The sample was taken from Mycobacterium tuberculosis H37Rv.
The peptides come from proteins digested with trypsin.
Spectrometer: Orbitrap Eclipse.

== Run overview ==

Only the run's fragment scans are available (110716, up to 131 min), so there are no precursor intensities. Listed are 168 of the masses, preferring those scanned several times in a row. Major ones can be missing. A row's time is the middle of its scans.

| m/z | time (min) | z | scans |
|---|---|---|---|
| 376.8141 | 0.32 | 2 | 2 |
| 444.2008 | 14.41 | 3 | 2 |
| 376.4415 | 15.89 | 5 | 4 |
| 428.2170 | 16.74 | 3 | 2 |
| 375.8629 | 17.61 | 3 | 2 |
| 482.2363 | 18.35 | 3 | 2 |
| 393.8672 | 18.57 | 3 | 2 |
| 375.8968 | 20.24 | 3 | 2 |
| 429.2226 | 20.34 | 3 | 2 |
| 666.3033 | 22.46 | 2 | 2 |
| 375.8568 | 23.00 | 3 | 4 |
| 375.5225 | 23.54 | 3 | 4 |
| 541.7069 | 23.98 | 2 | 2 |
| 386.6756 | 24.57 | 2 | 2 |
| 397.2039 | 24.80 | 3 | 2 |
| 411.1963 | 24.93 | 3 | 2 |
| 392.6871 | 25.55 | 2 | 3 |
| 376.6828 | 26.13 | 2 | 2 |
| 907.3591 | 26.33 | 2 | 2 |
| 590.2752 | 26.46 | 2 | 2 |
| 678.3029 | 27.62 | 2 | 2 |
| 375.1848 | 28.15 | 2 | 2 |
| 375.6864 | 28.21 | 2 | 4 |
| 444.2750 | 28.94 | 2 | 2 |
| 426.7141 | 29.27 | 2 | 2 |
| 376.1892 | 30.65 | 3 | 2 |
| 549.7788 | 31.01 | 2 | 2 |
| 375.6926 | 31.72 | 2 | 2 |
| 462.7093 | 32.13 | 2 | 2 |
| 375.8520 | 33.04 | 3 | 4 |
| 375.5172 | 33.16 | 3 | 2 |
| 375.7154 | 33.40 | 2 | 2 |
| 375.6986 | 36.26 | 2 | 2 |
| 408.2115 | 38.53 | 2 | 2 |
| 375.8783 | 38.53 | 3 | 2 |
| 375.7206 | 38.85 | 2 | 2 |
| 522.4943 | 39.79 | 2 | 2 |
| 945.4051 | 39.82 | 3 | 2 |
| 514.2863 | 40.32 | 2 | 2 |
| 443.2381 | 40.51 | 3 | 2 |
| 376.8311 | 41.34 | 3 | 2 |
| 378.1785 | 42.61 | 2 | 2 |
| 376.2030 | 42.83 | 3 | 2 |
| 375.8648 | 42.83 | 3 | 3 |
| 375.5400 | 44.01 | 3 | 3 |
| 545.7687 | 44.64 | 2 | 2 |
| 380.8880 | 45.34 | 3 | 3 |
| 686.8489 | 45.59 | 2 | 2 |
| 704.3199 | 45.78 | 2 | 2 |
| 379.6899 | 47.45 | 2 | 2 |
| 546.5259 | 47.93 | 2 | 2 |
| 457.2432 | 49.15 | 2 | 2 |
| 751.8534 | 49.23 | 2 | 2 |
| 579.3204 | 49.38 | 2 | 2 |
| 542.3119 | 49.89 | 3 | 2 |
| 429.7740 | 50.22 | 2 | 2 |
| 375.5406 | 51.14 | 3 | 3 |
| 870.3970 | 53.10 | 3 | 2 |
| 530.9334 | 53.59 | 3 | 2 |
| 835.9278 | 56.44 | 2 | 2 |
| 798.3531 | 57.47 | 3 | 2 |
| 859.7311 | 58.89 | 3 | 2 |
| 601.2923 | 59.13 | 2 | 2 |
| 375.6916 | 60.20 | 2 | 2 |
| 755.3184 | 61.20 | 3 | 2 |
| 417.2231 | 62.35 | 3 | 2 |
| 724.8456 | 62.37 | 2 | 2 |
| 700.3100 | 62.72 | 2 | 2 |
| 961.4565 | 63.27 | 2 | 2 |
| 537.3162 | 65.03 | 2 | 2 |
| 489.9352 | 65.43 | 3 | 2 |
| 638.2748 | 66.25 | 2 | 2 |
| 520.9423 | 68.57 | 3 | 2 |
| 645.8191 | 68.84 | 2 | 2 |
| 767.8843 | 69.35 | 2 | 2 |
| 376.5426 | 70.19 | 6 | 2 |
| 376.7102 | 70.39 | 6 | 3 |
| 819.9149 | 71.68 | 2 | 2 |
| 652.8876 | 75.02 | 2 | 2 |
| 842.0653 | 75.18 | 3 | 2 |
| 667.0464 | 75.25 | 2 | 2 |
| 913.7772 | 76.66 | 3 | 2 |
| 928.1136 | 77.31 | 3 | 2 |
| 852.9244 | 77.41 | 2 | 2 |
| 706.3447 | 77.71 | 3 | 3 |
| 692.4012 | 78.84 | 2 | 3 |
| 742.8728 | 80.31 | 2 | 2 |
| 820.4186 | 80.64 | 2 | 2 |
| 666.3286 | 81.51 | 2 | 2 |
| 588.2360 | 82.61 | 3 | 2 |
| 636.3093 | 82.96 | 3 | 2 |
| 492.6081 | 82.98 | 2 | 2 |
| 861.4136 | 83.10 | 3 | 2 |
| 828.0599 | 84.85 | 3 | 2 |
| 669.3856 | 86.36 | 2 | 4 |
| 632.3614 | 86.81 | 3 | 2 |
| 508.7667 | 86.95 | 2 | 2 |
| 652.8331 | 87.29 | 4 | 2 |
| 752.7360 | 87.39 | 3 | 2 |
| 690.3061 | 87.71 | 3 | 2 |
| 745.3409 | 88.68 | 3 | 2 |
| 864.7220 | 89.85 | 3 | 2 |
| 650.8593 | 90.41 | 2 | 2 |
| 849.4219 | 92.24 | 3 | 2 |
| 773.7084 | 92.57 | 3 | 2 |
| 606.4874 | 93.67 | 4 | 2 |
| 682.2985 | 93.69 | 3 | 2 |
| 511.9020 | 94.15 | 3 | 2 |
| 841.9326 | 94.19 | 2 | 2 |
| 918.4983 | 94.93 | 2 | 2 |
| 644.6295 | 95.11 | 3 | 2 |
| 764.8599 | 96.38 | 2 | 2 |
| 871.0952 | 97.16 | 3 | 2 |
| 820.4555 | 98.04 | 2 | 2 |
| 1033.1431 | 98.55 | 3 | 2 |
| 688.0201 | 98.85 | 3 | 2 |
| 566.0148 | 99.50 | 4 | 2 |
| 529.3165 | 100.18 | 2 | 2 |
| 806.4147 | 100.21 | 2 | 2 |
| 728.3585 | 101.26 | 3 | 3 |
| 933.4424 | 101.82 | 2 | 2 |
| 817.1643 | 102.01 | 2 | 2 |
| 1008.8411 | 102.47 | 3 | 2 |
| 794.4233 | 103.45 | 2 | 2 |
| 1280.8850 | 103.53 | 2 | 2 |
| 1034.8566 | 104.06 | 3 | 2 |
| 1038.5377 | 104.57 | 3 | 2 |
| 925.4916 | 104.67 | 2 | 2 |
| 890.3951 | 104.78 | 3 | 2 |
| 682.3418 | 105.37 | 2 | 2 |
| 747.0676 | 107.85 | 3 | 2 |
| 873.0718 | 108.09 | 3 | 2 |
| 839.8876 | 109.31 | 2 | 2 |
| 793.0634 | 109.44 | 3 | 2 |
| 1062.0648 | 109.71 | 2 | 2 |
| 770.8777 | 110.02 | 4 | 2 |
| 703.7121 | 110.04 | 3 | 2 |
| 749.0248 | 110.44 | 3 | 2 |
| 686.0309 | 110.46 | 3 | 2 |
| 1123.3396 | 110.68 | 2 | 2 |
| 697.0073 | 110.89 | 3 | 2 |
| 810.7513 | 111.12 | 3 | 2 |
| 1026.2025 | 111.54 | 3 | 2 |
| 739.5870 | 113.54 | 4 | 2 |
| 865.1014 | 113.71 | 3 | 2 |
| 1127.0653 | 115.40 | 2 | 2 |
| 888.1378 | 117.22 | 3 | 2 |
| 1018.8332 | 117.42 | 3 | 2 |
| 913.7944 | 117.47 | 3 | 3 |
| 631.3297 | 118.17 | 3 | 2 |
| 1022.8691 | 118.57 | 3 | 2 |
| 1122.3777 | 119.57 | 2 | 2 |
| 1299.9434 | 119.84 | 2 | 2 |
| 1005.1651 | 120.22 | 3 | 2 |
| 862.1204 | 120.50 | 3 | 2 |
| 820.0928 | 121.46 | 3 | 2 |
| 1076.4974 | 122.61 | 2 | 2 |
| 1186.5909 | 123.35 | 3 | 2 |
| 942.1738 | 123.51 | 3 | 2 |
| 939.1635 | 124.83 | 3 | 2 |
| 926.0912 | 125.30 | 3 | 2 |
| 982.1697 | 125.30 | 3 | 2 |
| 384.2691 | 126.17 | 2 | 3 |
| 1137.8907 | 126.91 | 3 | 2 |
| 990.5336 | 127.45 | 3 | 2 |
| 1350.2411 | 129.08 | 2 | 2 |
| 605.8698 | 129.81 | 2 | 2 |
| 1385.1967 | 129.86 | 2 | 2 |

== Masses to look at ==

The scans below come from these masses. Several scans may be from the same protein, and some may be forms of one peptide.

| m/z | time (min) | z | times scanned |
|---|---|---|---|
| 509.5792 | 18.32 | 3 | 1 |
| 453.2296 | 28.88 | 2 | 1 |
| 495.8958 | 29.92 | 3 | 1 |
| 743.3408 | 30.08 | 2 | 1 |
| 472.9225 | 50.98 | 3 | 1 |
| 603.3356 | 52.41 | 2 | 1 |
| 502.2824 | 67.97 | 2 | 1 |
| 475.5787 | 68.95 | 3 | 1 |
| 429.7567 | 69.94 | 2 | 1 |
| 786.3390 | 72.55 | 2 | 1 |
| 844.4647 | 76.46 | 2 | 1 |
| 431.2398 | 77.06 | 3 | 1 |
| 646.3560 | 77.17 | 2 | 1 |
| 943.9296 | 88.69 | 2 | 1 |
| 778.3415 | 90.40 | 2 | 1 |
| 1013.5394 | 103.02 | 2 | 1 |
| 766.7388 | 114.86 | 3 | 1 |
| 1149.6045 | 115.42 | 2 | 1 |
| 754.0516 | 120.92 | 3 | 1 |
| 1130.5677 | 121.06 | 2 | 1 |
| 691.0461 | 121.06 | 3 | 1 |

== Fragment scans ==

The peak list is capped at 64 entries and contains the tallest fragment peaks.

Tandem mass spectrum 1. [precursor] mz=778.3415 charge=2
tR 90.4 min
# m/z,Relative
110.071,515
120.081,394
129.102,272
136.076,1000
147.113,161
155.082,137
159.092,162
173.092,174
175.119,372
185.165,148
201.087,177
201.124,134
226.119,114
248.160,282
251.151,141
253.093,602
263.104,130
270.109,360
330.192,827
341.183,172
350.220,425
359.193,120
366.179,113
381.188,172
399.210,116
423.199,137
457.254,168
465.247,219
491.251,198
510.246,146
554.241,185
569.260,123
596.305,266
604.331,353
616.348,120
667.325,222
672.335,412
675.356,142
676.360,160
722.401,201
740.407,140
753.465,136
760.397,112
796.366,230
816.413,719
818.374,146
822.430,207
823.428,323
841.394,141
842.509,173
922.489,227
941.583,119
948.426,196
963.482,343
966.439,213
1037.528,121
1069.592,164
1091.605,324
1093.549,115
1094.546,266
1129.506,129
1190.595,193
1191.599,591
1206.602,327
Peak identities: b_4 at 423.199; b_5 at 554.241; b_6 at 667.325; b_7 at 796.366; b_9-H2O at 966.439; b_10-H2O at 1129.506; Imm-H at 110.071; Imm-F at 120.081; Imm-Y at 136.076
ID: AVHDMLETSYFDAG 90%
Source protein: Putative DNA-binding protein Rv0500A (Rv0500A, P9WKT7)
Another precursor seems to contribute: VLHDKFPDLNETK, charge 2, m/z 778.41; its peaks: y_1 at 147.113; y_2 at 248.160; b_3 at 350.220; b_4 at 465.247; y_5 at 604.331; b_6 at 740.407; y_7 at 816.413; y_8 at 963.482; y_10 at 1206.602

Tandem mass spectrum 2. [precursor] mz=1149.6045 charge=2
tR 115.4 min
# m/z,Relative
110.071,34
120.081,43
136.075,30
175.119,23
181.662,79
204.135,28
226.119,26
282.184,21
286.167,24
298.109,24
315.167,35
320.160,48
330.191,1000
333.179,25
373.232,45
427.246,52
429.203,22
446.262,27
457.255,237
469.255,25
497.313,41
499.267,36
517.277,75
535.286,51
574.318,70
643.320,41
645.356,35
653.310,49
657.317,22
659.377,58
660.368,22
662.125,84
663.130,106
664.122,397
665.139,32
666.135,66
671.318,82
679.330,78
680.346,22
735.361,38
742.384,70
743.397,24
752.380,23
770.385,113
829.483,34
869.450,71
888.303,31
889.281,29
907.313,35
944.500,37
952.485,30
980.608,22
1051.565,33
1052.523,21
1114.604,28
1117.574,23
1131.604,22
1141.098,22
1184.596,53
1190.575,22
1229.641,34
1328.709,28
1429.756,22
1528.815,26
Peak identities: y_2 at 204.135; y_3 at 333.179; y_4 at 446.262; y_6 at 574.318; y_7 at 645.356; y_9 at 829.483; y_10 at 944.500; y_12 at 1114.604; y_13 at 1229.641; y_14 at 1328.709; y_15 at 1429.756; y_16 at 1528.815; b_6 at 671.318; b_7 at 770.385; b_8 at 869.450; b_11 at 1184.596; b_14 2+ at 735.361; y_3-H2O at 315.167; b_6-H2O at 653.310; b_7-H2O at 752.380; b_9-H2O at 952.485; b_10-H2O at 1051.565; a_6 at 643.320; a_7 at 742.384; precursor-NH3 2+ at 1141.098; Imm-H at 110.071; Imm-F at 120.081
ID: LGFESHVVTVDGLDALAGALEGK 99%
Source protein: Probable cytoplasmic peptidase PepQ (pepQ, I6YDN6)

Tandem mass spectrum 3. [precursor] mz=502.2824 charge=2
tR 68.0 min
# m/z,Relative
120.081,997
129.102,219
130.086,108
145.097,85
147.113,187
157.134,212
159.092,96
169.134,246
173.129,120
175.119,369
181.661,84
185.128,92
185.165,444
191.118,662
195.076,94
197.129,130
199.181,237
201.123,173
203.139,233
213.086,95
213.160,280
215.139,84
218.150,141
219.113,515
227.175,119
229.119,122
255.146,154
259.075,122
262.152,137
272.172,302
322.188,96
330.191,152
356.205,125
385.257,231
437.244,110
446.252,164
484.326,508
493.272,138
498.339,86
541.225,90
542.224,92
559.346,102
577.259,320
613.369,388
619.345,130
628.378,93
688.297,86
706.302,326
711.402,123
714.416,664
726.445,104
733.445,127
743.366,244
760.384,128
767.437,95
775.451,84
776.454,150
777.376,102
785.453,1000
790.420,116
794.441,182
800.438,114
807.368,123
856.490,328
Peak identities: y_1 at 175.119; y_2 at 272.172; y_3 at 385.257; y_4 at 484.326; y_5 at 613.369; y_6 at 714.416; y_7 at 785.453; y_8 at 856.490; b_2 at 219.113; y_2-NH3 at 255.146; y_7-H2O at 767.437; a_2 at 191.118; internal VI-CO at 185.165; internal EV-CO at 201.123; internal VI at 213.160; internal EV at 229.119; Imm-F at 120.081
ID: FAATEVIPR 99%
Source protein: Cobalamin biosynthesis protein CobN (cobN, O53498)

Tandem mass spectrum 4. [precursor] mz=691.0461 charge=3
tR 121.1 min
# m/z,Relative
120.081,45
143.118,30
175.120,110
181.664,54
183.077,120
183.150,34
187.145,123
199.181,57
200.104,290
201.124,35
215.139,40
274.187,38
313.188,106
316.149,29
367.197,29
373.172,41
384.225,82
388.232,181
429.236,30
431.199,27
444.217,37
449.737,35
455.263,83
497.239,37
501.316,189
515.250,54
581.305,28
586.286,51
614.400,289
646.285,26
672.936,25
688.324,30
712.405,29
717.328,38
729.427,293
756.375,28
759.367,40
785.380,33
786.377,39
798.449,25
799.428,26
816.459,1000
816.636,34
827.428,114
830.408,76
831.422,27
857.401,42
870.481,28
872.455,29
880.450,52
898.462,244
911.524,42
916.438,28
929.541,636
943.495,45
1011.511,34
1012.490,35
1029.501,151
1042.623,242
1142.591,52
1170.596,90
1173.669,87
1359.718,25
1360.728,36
Peak identities: y_1 at 175.120; y_2 at 274.187; y_3 at 388.232; y_4 at 501.316; y_5 at 614.400; y_6 at 729.427; y_7 at 816.459; y_8 at 929.541; y_9 at 1042.623; y_10 at 1173.669; b_2 at 200.104; b_3 at 313.188; b_4 at 384.225; b_5 at 455.263; b_8 at 712.405; b_9 at 827.428; b_10 at 898.462; b_11 at 1029.501; b_12 at 1142.591; y_7-H2O at 798.449; y_7-NH3 at 799.428; y_8-H2O at 911.524; b_2-NH3 at 183.077; b_4-NH3 at 367.197; b_7-H2O at 581.305; b_10-H2O at 880.450; b_11-NH3 at 1012.490; internal IS at 201.124; internal ISD at 316.149; internal SGLD at 373.172; internal LISD at 429.236; internal LDAM at 431.199
ID: AQIAASGLDAMLISDLINVR 99%
Source protein: Probable cytoplasmic peptidase PepQ (pepQ, I6YDN6)

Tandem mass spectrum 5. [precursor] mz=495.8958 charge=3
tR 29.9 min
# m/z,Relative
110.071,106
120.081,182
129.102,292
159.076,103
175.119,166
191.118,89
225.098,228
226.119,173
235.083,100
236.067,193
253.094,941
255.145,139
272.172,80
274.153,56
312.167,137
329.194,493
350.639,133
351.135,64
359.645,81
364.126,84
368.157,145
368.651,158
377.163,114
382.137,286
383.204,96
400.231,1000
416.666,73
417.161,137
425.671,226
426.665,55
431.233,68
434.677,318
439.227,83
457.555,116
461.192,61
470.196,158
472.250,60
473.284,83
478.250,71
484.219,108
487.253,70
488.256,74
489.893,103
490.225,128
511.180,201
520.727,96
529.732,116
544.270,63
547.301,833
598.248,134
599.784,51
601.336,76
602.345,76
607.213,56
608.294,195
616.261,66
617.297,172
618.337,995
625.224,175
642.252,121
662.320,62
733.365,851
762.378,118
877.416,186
Peak identities: y_1 at 175.119; y_2 at 272.172; y_3 at 329.194; y_4 at 400.231; y_5 at 547.301; y_5 2+ at 274.153; y_6 at 618.337; y_7 at 733.365; y_8 2+ at 431.233; y_9 2+ at 488.256; y_11 2+ at 617.297; y_12 3+ at 457.555; b_2 at 253.094; b_3 at 382.137; b_4 at 511.180; b_5 at 625.224; b_6 2+ at 377.163; b_7 2+ at 434.677; b_8 2+ at 470.196; y_2-NH3 at 255.145; y_3-NH3 at 312.167; y_4-NH3 at 383.204; y_11-H2O 2+ at 608.294; b_2-H2O at 235.083; b_3-H2O at 364.126; b_5-H2O at 607.213; b_6-H2O 2+ at 368.157; b_6-NH3 2+ at 368.651; b_7-H2O 2+ at 425.671; b_8-H2O 2+ at 461.192; a_2 at 225.098; precursor-H2O 3+ at 489.893; precursor-NH3 3+ at 490.225; internal AGP at 226.119; Imm-H at 110.071; Imm-F at 120.081
ID: DHEENKDAFAGPR 99%
Source protein: Probable succinate dehydrogenase [iron-sulfur subunit] (Succinic dehydrogenase) (Rv0247c, O53669)

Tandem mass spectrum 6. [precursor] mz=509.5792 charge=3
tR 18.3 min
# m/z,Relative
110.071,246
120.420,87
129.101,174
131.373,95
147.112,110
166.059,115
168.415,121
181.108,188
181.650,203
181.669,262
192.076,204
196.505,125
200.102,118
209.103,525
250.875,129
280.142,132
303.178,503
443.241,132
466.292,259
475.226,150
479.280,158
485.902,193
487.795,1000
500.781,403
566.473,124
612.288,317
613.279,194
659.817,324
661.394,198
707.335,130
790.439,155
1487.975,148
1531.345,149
Peak identities: y_2 at 303.178; y_4 at 475.226; y_5 at 612.288; y_12 2+ at 659.817; y_13 3+ at 485.902; b_2 at 209.103; b_3 at 280.142; a_2 at 181.108; Imm-H at 110.071
ID: AHAQADLAHHGDQR 90%
Source protein: Cobalamin biosynthesis protein CobN (cobN, O53498)

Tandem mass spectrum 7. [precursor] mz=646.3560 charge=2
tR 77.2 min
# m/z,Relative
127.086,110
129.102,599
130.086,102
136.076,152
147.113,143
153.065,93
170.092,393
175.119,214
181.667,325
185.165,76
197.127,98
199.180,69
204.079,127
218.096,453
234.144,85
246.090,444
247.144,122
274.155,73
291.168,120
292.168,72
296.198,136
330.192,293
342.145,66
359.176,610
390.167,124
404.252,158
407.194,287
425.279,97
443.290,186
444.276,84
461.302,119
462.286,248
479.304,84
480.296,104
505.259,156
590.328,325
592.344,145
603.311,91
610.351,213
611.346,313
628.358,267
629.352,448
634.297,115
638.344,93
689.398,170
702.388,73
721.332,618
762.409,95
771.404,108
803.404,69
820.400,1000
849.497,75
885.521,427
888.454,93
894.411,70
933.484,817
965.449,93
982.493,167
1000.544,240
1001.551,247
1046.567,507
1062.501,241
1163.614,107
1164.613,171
Peak identities: y_1 at 147.113; y_2 at 234.144; y_3 at 291.168; y_4 at 404.252; y_5 at 590.328; y_6 at 689.398; y_8 at 885.521; y_9 at 1000.544; y_10 at 1163.614; b_2 at 292.168; b_3 at 407.194; b_5 at 603.311; b_6 at 702.388; b_7 at 888.454; b_8 at 1001.551; y_1-H2O at 129.102; y_1-NH3 at 130.086; b_2-H2O at 274.155; b_3-NH3 at 390.167; internal PVV at 296.198; Imm-Y at 136.076
ID: KYDPVVWLGSK 99%
Source protein: Probable succinate dehydrogenase [iron-sulfur subunit] (Succinic dehydrogenase) (Rv0247c, O53669)
Another precursor seems to contribute: NMLLVSEC[+57.0215]VAR, charge 2, m/z 646.33; its peaks: y_1 at 175.119; b_2 at 246.090; b_3 at 359.176; y_4 at 505.259; y_5 at 634.297; y_6 at 721.332; y_7 at 820.400; y_8 at 933.484; y_9 at 1046.567

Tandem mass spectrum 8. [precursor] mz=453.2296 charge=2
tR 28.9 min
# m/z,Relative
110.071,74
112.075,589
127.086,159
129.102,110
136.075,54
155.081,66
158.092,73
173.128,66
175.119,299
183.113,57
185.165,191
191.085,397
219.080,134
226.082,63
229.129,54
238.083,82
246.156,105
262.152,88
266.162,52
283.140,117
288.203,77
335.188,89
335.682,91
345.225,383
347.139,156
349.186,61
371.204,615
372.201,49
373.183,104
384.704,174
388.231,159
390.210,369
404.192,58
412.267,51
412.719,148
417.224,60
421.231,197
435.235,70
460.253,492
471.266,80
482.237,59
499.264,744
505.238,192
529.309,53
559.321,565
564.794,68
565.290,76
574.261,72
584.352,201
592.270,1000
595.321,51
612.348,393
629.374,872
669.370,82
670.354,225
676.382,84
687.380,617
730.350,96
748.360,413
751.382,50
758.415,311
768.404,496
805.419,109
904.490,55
Peak identities: y_1 at 175.119; y_2 at 246.156; y_3 at 345.225; y_4 at 460.253; y_5 at 559.321; y_6 at 687.380; y_7 at 758.415; b_2 at 219.080; b_3 at 347.139; y_1-NH3 at 158.092; y_2-NH3 at 229.129; y_6-H2O at 669.370; y_6-NH3 at 670.354; y_6-H2O 2+ at 335.188; y_6-NH3 2+ at 335.682; b_2-CH4SO at 155.081; b_3-CH4SO at 283.140; a_2 at 191.085; precursor-CH4SO 2+ at 421.231
ID: M[+15.9949]AQVDVAR 99%
Source protein: Probable succinate dehydrogenase [iron-sulfur subunit] (Succinic dehydrogenase) (Rv0247c, O53669)
Another precursor seems to contribute: LVQNVEYTHKK, charge 3, m/z 453.59; its peaks: y_3 at 412.267; y_5 at 676.382; y_6 at 805.419; y_7 at 904.490

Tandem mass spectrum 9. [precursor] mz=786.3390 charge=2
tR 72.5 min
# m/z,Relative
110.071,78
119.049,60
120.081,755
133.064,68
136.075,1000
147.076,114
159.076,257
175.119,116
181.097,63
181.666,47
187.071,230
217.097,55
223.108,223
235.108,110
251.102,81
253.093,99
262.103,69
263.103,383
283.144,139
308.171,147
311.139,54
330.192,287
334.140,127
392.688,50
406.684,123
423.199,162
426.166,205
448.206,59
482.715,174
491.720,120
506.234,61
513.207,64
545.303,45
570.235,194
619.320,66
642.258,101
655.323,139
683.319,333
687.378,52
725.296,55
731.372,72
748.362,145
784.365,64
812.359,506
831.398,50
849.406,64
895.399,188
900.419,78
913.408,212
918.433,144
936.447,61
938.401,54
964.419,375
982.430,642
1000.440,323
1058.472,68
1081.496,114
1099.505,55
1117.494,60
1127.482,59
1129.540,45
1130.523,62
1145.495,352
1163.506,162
Compared with scan 1, the neutral mass is about 16.00 Da heavier. Recurring here: that scan's b_4. Shifted by that mass: scan 1's b_5 to 570.235, b_6 to 683.319, b_7 to 812.359.
Peak identities: y_2 at 147.076; y_3 at 262.103; b_3 at 308.171; b_4 at 423.199; b_5 at 570.235; b_6 at 683.319; b_7 at 812.359; b_7 2+ at 406.684; b_8 at 913.408; b_9 at 1000.440; b_10 at 1163.506; b_5-CH4SO at 506.234; b_6-CH4SO at 619.320; b_7-CH4SO at 748.362; b_8-CH4SO at 849.406; b_8-H2O at 895.399; b_8-H2O 2+ at 448.206; b_9-CH4SO at 936.447; b_9-H2O at 982.430; b_9-H2O 2+ at 491.720; b_10-CH4SO at 1099.505; b_10-H2O at 1145.495; a_6 at 655.323; a_7 at 784.365; internal DA-CO at 159.076; internal DA at 187.071; internal SY-CO at 223.108; internal FD-CO at 235.108; internal SY at 251.102; internal HD at 253.093; internal FD at 263.103; internal YF-CO at 283.144; internal YF at 311.139; internal FDA at 334.140; internal YFD at 426.166; Imm-H at 110.071; Imm-F at 120.081; Imm-Y at 136.075
ID: AVHDM[+15.9949]LETSYFDAG 99%
Source protein: Putative DNA-binding protein Rv0500A (Rv0500A, P9WKT7)

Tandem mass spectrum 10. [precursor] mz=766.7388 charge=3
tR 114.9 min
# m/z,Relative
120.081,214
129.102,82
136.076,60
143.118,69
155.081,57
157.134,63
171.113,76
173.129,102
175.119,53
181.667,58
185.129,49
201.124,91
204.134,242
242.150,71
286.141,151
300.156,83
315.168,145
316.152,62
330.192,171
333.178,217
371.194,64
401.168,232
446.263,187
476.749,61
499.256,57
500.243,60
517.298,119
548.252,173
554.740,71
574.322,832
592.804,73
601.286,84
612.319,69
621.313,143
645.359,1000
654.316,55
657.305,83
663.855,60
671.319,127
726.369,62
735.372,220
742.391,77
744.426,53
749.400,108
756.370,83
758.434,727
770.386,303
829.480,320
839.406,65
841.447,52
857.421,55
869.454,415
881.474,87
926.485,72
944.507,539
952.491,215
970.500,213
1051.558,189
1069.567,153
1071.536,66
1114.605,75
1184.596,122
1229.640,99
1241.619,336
Same neutral mass as scan 2, in a different charge state. The peaks in common include scan 2's y_3, y_4, y_6, y_7, y_9, y_10, y_12 and y_13.
Peak identities: y_2 at 204.134; y_3 at 333.178; y_4 at 446.263; y_5 at 517.298; y_6 at 574.322; y_7 at 645.359; y_9 at 829.480; y_10 at 944.507; y_12 at 1114.605; y_13 at 1229.640; b_2 at 171.113; b_6 at 671.319; b_7 at 770.386; b_8 at 869.454; b_9 at 970.500; b_10 at 1069.567; b_11 at 1184.596; b_11 2+ at 592.804; b_12 at 1241.619; b_12 2+ at 621.313; b_14 2+ at 735.372; y_1-H2O at 129.102; y_3-H2O at 315.168; y_3-NH3 at 316.152; b_9-H2O at 952.491; b_9-H2O 2+ at 476.749; b_10-H2O at 1051.558; b_14-H2O 2+ at 726.369; a_2 at 143.118; a_7 at 742.391; internal AL-CO at 157.134; internal VT-CO at 173.129; internal AL at 185.129; internal VT at 201.124; internal LAG at 242.150; internal DGL at 286.141; internal LDA at 300.156; internal DALA at 371.194; internal DGLD at 401.168; Imm-F at 120.081
ID: LGFESHVVTVDGLDALAGALEGK 99%
Source protein: Probable cytoplasmic peptidase PepQ (pepQ, I6YDN6)

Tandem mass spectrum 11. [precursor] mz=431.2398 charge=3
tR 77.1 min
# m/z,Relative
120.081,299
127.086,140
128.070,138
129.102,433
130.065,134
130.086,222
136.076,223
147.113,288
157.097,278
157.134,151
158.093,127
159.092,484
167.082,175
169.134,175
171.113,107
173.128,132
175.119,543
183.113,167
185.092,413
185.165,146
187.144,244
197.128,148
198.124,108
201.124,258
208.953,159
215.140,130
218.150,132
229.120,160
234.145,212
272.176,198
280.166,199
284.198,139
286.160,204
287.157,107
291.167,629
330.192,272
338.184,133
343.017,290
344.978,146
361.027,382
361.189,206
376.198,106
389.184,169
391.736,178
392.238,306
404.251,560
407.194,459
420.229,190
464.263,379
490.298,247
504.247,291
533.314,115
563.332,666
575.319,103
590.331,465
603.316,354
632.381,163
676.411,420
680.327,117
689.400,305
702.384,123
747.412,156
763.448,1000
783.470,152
The same neutral mass as scan 7, in a different charge state and at about the same time. Shared peaks include that scan's b_5, b_6, y_1, y_2, y_3, y_4, y_5 and y_6.
Peak identities: y_1 at 147.113; y_2 at 234.145; y_3 at 291.167; y_4 at 404.251; y_5 at 590.331; y_6 at 689.400; b_3 at 407.194; b_4 at 504.247; b_5 at 603.316; b_6 at 702.384; y_1-H2O at 129.102; y_1-NH3 at 130.086; y_5-NH3 2+ at 287.157; b_3-H2O at 389.184; a_5 at 575.319; Imm-Y at 136.076; Imm-W at 159.092
ID: KYDPVVWLGSK 99%
Source protein: Probable succinate dehydrogenase [iron-sulfur subunit] (Succinic dehydrogenase) (Rv0247c, O53669)
Another precursor seems to contribute: LDVLAMAK, charge 2, m/z 430.75; its peaks: y_2 at 218.150; b_2 at 229.120; y_4 at 420.229; y_5 at 533.314; y_6 at 632.381; y_7 at 747.412

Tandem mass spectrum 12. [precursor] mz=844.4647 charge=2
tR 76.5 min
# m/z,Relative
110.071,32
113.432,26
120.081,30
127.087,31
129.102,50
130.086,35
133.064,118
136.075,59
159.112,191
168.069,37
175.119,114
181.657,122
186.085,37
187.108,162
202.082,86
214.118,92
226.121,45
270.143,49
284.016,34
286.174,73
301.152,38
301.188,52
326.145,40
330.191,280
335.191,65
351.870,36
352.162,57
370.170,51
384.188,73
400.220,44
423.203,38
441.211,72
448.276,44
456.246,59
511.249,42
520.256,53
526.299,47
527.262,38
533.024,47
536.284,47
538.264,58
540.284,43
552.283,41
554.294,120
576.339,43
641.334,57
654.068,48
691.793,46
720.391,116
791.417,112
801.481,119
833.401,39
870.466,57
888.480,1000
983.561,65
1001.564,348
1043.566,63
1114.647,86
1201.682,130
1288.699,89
Peak identities: y_3 at 335.191; y_4 at 448.276; y_5 at 576.339; y_7 at 720.391; y_8 at 791.417; y_9 at 888.480; y_10 at 1001.564; y_11 at 1114.647; y_12 at 1201.682; y_13 at 1288.699; b_2 at 187.108; b_3 at 286.174; b_4 at 400.220; y_1-H2O at 129.102; y_1-NH3 at 130.086; y_9-H2O at 870.466; y_10-H2O at 983.561; a_2 at 159.112; internal NS at 202.082; internal VN at 214.118; internal VNS at 301.152; internal PAGSQ at 441.211; internal PAGSQL at 554.294
ID: SVVNSSILPAGSQLSTK 99%
Source protein: Copper transporter MctB (mctB, P9WJ83)

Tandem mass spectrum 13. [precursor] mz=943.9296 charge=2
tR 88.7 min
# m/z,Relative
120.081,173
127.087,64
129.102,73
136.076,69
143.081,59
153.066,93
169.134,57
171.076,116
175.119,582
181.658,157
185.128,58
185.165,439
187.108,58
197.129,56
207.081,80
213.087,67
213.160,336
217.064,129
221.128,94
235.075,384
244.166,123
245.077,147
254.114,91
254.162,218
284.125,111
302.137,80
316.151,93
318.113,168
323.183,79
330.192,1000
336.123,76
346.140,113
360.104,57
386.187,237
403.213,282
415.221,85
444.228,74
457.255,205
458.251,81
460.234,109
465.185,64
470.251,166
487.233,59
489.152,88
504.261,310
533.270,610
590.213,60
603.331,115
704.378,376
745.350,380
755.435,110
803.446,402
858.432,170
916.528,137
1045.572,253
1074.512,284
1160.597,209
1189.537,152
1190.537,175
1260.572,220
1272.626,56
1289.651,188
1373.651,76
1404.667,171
Peak identities: y_1 at 175.119; y_3 at 403.213; y_4 at 504.261; y_5 at 603.331; y_6 at 704.378; y_7 at 803.446; y_8 at 916.528; y_9 at 1045.572; y_10 at 1160.597; y_11 at 1289.651; y_12 at 1404.667; b_2 at 235.075; b_3 at 336.123; y_3-NH3 at 386.187; y_4-NH3 at 487.233; y_11-NH3 at 1272.626; b_2-CH4SO at 171.076; b_2-H2O at 217.064; b_3-H2O at 318.113; b_4-H2O at 465.185; a_2 at 207.081; internal DED at 360.104; Imm-F at 120.081
ID: M[+15.9949]STFDEDEIVTVTPMR 99%
Source protein: Probable succinate dehydrogenase [iron-sulfur subunit] (Succinic dehydrogenase) (Rv0247c, O53669)

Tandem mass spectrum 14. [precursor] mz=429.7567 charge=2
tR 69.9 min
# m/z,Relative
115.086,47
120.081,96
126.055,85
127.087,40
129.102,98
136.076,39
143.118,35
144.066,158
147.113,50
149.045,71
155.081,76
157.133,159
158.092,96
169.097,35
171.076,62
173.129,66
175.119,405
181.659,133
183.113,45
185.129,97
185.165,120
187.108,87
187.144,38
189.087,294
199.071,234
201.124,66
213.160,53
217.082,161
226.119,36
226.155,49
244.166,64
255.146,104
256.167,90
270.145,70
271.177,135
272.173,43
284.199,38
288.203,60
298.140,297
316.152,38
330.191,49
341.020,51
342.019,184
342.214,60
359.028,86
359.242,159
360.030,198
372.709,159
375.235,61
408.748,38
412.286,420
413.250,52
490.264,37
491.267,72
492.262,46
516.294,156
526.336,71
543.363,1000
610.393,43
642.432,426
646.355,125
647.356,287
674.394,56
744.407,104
Peak identities: y_1 at 175.119; y_2 at 288.203; y_3 at 359.242; y_5 at 543.363; y_6 at 642.432; b_2 at 217.082; b_3 at 316.152; y_1-NH3 at 158.092; y_2-NH3 at 271.177; y_3-NH3 at 342.214; y_4-NH3 at 413.250; y_5-NH3 at 526.336; b_2-H2O at 199.071; b_3-H2O at 298.140; a_2 at 189.087; internal LA-CO at 157.133; internal TV-CO at 173.129; internal TV-H2O at 183.113; internal LA at 185.129; internal VL-CO at 185.165; internal TV at 201.124; internal VL at 213.160; internal LAA at 256.167; internal VLA at 284.199
ID: DTVLAALR 85%
Source protein: Copper transporter MctB (mctB, P9WJ83)

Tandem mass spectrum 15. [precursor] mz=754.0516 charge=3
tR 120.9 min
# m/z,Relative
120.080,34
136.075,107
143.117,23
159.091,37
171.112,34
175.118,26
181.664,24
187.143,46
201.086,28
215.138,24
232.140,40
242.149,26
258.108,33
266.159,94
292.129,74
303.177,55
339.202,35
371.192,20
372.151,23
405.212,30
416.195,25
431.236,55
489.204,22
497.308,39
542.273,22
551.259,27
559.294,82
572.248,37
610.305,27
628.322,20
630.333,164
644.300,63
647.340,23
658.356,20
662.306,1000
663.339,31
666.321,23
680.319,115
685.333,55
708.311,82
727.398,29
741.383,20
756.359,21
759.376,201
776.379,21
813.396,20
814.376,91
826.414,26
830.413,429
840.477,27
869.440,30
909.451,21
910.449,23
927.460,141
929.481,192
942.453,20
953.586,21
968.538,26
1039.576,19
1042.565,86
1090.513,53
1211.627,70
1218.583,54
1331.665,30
Peak identities: y_1 at 175.118; y_2 at 232.140; y_3 at 303.177; y_4 at 431.236; y_5 at 559.294; y_6 at 630.333; y_7 at 759.376; y_8 at 830.413; y_9 at 929.481; y_10 at 1042.565; b_3 at 258.108; b_5 at 572.248; b_6 at 685.333; b_7 at 814.376; b_8 at 927.460; b_9 at 1090.513; b_10 at 1218.583; b_11 at 1331.665; y_5-NH3 at 542.273; y_8-NH3 at 813.396; b_8-H2O at 909.451; internal VA-CO at 143.117; internal VA at 171.112; internal AE at 201.086; internal QL at 242.149; internal YQ at 292.129; internal QLE at 371.192; internal IYQ at 405.212; Imm-Y at 136.075; Imm-W at 159.091; b_8-H2O 13C at 910.449
ID: AADWQLEIYQLVAEAQQAGR 99%
Source protein: Probable cytoplasmic peptidase PepQ (pepQ, I6YDN6)

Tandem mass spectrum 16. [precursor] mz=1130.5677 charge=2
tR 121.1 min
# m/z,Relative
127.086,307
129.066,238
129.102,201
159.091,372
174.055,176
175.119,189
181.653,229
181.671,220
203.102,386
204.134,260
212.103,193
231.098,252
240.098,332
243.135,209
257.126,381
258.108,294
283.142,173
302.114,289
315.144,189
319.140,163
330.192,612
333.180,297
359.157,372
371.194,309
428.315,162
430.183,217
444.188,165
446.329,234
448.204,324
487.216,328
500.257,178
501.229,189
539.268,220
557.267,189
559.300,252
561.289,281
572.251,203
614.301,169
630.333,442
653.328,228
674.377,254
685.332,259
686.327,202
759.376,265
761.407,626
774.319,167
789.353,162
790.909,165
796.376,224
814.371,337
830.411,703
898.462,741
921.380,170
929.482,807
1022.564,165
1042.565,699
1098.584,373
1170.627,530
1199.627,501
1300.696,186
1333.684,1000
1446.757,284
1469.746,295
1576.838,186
Same neutral mass as scan 15, at another charge and at about the same time. Shared peaks include that scan's b_7, y_1, y_5, y_6, y_7, y_8, y_9 and y_10.
Peak identities: y_1 at 175.119; y_5 at 559.300; y_6 at 630.333; y_7 at 759.376; y_8 at 830.411; y_9 at 929.482; y_10 at 1042.565; y_11 at 1170.627; y_12 at 1333.684; y_13 at 1446.757; b_3 at 258.108; b_4 at 444.188; b_5 at 572.251; b_6 at 685.332; b_7 at 814.371; b_3-H2O at 240.098; internal QAG at 257.126; internal QLE at 371.194; Imm-W at 159.091
ID: AADWQLEIYQLVAEAQQAGR 99%
Source protein: Probable cytoplasmic peptidase PepQ (pepQ, I6YDN6)

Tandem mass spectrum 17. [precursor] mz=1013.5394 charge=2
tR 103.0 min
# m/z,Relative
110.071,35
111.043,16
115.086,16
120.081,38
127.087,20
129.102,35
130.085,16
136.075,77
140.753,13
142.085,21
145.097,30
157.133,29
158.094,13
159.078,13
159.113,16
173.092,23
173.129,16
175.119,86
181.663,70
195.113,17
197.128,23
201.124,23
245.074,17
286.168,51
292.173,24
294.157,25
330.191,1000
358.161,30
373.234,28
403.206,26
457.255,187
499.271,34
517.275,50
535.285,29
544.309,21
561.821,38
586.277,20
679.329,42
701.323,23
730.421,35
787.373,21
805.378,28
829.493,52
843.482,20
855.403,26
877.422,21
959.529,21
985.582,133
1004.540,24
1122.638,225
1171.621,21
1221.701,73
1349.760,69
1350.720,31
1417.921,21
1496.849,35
Peak identities: y_1 at 175.119; y_7 at 730.421; y_8 at 829.493; y_10 at 985.582; y_11 at 1122.638; y_11 2+ at 561.821; y_12 at 1221.701; y_14 at 1349.760; y_15 at 1496.849; b_2 at 173.092; b_8 at 805.378; y_1-NH3 at 158.094; b_8-H2O at 787.373; a_2 at 145.097; precursor-H2O 2+ at 1004.540; internal VHG at 294.157; internal LDE at 358.161; Imm-H at 110.071; Imm-F at 120.081
ID: TALDEFGAVHGVVSNAGILR 90%
Source protein: Putative short-chain type dehydrogenase/reductase Rv0148 (Rv0148, P96825)

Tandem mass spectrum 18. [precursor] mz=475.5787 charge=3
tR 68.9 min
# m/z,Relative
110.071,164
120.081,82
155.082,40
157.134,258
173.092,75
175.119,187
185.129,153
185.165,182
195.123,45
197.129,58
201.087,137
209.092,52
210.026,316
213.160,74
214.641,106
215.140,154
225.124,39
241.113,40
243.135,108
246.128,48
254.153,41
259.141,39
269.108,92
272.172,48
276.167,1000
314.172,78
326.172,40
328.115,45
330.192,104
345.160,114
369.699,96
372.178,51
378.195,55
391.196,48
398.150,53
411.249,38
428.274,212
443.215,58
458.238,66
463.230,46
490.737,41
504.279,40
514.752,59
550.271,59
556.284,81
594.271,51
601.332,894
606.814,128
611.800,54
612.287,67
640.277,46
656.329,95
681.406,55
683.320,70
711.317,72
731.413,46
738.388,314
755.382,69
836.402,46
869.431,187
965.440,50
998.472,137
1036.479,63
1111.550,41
Peak identities: y_1 at 175.119; y_2 at 276.167; y_3 at 391.196; y_4 at 504.279; y_5 at 601.332; y_6 at 738.388; y_6 2+ at 369.699; y_7 at 869.431; y_8 at 998.472; y_9 at 1111.550; y_9 2+ at 556.284; y_11 2+ at 656.329; b_2 at 185.129; b_3 at 314.172; y_2-NH3 at 259.141; y_8-H2O 2+ at 490.737; y_10-H2O 2+ at 611.800; y_10-NH3 2+ at 612.287; a_2 at 157.134; internal AE-CO at 173.092; internal AE at 201.087; internal EL-CO at 215.140; internal EL-H2O at 225.124; internal MH-CO at 241.113; internal EL at 243.135; internal MH at 269.108; internal PLD at 326.172; internal ELE at 372.178; internal EMH at 398.150; internal AELE at 443.215; internal HPLD at 463.230; Imm-H at 110.071
ID: IAELEMHPLDTR 99%
Source protein: Probable succinate dehydrogenase [iron-sulfur subunit] (Succinic dehydrogenase) (Rv0247c, O53669)

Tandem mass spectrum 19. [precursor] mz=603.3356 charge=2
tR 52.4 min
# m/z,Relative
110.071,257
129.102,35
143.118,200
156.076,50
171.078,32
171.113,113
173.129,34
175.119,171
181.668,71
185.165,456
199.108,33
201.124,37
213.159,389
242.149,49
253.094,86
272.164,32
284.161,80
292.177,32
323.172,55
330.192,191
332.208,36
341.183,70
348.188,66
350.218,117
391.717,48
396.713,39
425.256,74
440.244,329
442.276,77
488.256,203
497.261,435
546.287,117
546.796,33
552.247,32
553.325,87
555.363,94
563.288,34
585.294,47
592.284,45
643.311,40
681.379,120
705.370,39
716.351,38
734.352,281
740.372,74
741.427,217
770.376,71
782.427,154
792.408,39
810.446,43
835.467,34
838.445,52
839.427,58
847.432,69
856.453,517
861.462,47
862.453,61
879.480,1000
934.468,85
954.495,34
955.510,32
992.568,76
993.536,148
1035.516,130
Peak identities: y_1 at 175.119; y_4 at 442.276; y_5 at 555.363; y_7 at 741.427; y_8 at 856.453; y_9 2+ at 497.261; y_10 2+ at 546.796; b_2 at 213.159; b_3 at 350.218; b_8 at 861.462; y_4-NH3 at 425.256; y_8-H2O at 838.445; y_8-NH3 at 839.427; y_9-H2O 2+ at 488.256; b_3-H2O at 332.208; a_2 at 185.165; internal AV-CO at 143.118; internal AV at 171.113; internal HN[+0.9840] at 253.094; Imm-H at 110.071
ID: LVHN[+0.9840]GELPAVR 99%
Source protein: Putative DNA-binding protein Rv0500A (Rv0500A, P9WKT7)

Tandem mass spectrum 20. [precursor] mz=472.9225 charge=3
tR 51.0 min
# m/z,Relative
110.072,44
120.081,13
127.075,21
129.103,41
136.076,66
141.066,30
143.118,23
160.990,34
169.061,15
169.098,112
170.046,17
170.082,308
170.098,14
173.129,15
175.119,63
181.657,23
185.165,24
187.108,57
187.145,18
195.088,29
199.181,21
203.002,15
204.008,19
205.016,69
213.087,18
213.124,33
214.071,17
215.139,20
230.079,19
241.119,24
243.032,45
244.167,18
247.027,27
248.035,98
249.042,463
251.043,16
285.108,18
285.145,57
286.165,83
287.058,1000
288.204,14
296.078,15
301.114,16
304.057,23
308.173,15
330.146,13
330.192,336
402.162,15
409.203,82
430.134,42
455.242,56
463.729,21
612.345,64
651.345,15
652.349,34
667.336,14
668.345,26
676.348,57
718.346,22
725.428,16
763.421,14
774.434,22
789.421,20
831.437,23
Peak identities: y_1 at 175.119; y_5 at 676.348; y_6 at 789.421; y_11 2+ at 652.349; b_2 at 215.139; y_5-CH4SO at 612.345; y_6-CH4SO at 725.428; a_2 at 187.145
ID: ITDNALIPM[+15.9949]KER 90%
Source protein: Probable succinate dehydrogenase [iron-sulfur subunit] (Succinic dehydrogenase) (Rv0247c, O53669)

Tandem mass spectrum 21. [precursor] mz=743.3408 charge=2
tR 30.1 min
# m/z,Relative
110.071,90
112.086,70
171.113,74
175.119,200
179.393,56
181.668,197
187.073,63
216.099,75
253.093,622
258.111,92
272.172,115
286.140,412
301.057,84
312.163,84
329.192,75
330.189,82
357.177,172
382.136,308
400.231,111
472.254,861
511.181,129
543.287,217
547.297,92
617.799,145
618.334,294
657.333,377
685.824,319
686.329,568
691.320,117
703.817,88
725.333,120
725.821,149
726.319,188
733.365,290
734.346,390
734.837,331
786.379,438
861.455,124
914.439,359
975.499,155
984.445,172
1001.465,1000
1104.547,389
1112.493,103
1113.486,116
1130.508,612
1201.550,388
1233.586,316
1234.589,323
Same neutral mass as scan 5, at another charge and at about the same time. Recurring here: scan 5's b_4, y_1, y_2, y_3, y_4, y_5, y_6 and y_7.
Peak identities: y_1 at 175.119; y_2 at 272.172; y_3 at 329.192; y_4 at 400.231; y_5 at 547.297; y_6 at 618.334; y_7 at 733.365; y_8 at 861.455; y_9 at 975.499; y_10 at 1104.547; y_11 at 1233.586; y_12 2+ at 685.824; b_2 at 253.093; b_3 at 382.136; b_4 at 511.181; y_3-NH3 at 312.163; precursor-H2O 2+ at 734.346; precursor-NH3 2+ at 734.837; Imm-H at 110.071; Imm-R-NH3 at 112.086; y_11 13C at 1234.589
ID: DHEENKDAFAGPR 99%
Source protein: Probable succinate dehydrogenase [iron-sulfur subunit] (Succinic dehydrogenase) (Rv0247c, O53669)
Another precursor seems to contribute: ADVAESQENAPAER, charge 2, m/z 743.84; its peaks: b_2 at 187.073; b_3 at 286.140; b_4 at 357.177; y_4 at 472.254; y_5 at 543.287; y_6 at 657.333; y_7 at 786.379; y_8 at 914.439; y_9 at 1001.465; b_11 at 1112.493; y_10 at 1130.508; y_11 at 1201.550

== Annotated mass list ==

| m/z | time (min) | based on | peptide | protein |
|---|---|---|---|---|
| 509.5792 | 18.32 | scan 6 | AHAQADLAHHGDQR | cobN |
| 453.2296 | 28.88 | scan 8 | M[+15.9949]AQVDVAR | Probable succinate dehydrogenase [iron-sulfur subunit] (Succinic dehydrogenase) (O53669) |
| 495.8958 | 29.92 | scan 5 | DHEENKDAFAGPR | Probable succinate dehydrogenase [iron-sulfur subunit] (Succinic dehydrogenase) (O53669) |
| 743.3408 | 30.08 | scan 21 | DHEENKDAFAGPR | Probable succinate dehydrogenase [iron-sulfur subunit] (Succinic dehydrogenase) (O53669) |
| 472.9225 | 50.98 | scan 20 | ITDNALIPM[+15.9949]KER | Probable succinate dehydrogenase [iron-sulfur subunit] (Succinic dehydrogenase) (O53669) |
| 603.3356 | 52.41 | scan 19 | LVHN[+0.9840]GELPAVR | Rv0500A |
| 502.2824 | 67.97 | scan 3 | FAATEVIPR | cobN |
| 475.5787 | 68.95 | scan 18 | IAELEMHPLDTR | Probable succinate dehydrogenase [iron-sulfur subunit] (Succinic dehydrogenase) (O53669) |
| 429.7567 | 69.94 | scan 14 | DTVLAALR | mctB |
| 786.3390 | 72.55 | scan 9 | AVHDM[+15.9949]LETSYFDAG | Rv0500A |
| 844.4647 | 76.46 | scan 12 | SVVNSSILPAGSQLSTK | mctB |
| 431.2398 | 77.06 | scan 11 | KYDPVVWLGSK | Probable succinate dehydrogenase [iron-sulfur subunit] (Succinic dehydrogenase) (O53669) |
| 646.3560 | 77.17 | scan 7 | KYDPVVWLGSK | Probable succinate dehydrogenase [iron-sulfur subunit] (Succinic dehydrogenase) (O53669) |
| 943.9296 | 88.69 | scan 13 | M[+15.9949]STFDEDEIVTVTPMR | Probable succinate dehydrogenase [iron-sulfur subunit] (Succinic dehydrogenase) (O53669) |
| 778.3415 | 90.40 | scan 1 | AVHDMLETSYFDAG | Rv0500A |
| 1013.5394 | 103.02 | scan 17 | TALDEFGAVHGVVSNAGILR | Rv0148 |
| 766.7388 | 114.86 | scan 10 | LGFESHVVTVDGLDALAGALEGK | pepQ |
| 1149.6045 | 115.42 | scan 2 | LGFESHVVTVDGLDALAGALEGK | pepQ |
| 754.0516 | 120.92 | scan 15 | AADWQLEIYQLVAEAQQAGR | pepQ |
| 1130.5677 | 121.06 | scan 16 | AADWQLEIYQLVAEAQQAGR | pepQ |
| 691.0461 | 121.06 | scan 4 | AQIAASGLDAMLISDLINVR | pepQ |

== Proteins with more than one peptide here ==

- Scans 1, 9 and 19: 2 peptides of Putative DNA-binding protein Rv0500A (Rv0500A, P9WKT7). These scans cover residues 44-54 and 65-78 of its 78 residues.
- Scans 2, 4, 10, 15 and 16: 3 peptides of Probable cytoplasmic peptidase PepQ (pepQ, I6YDN6). These scans cover residues 12-31, 95-117 and 242-261 of its 372 residues.
- Scans 3 and 6: 2 peptides of Cobalamin biosynthesis protein CobN (cobN, O53498). These scans cover residues 756-764 and 940-953 of its 1194 residues.
- Scans 5, 7, 8, 11, 13, 18, 20 and 21: 6 peptides of Probable succinate dehydrogenase [iron-sulfur subunit] (Succinic dehydrogenase) (Rv0247c, O53669). These scans cover residues 77-92, 130-137, 159-171, 176-187, 218-229 and 234-244 of its 248 residues.
- Scans 12 and 14: 2 peptides of Copper transporter MctB (mctB, P9WJ83). These scans cover residues 134-150 and 183-190 of its 314 residues.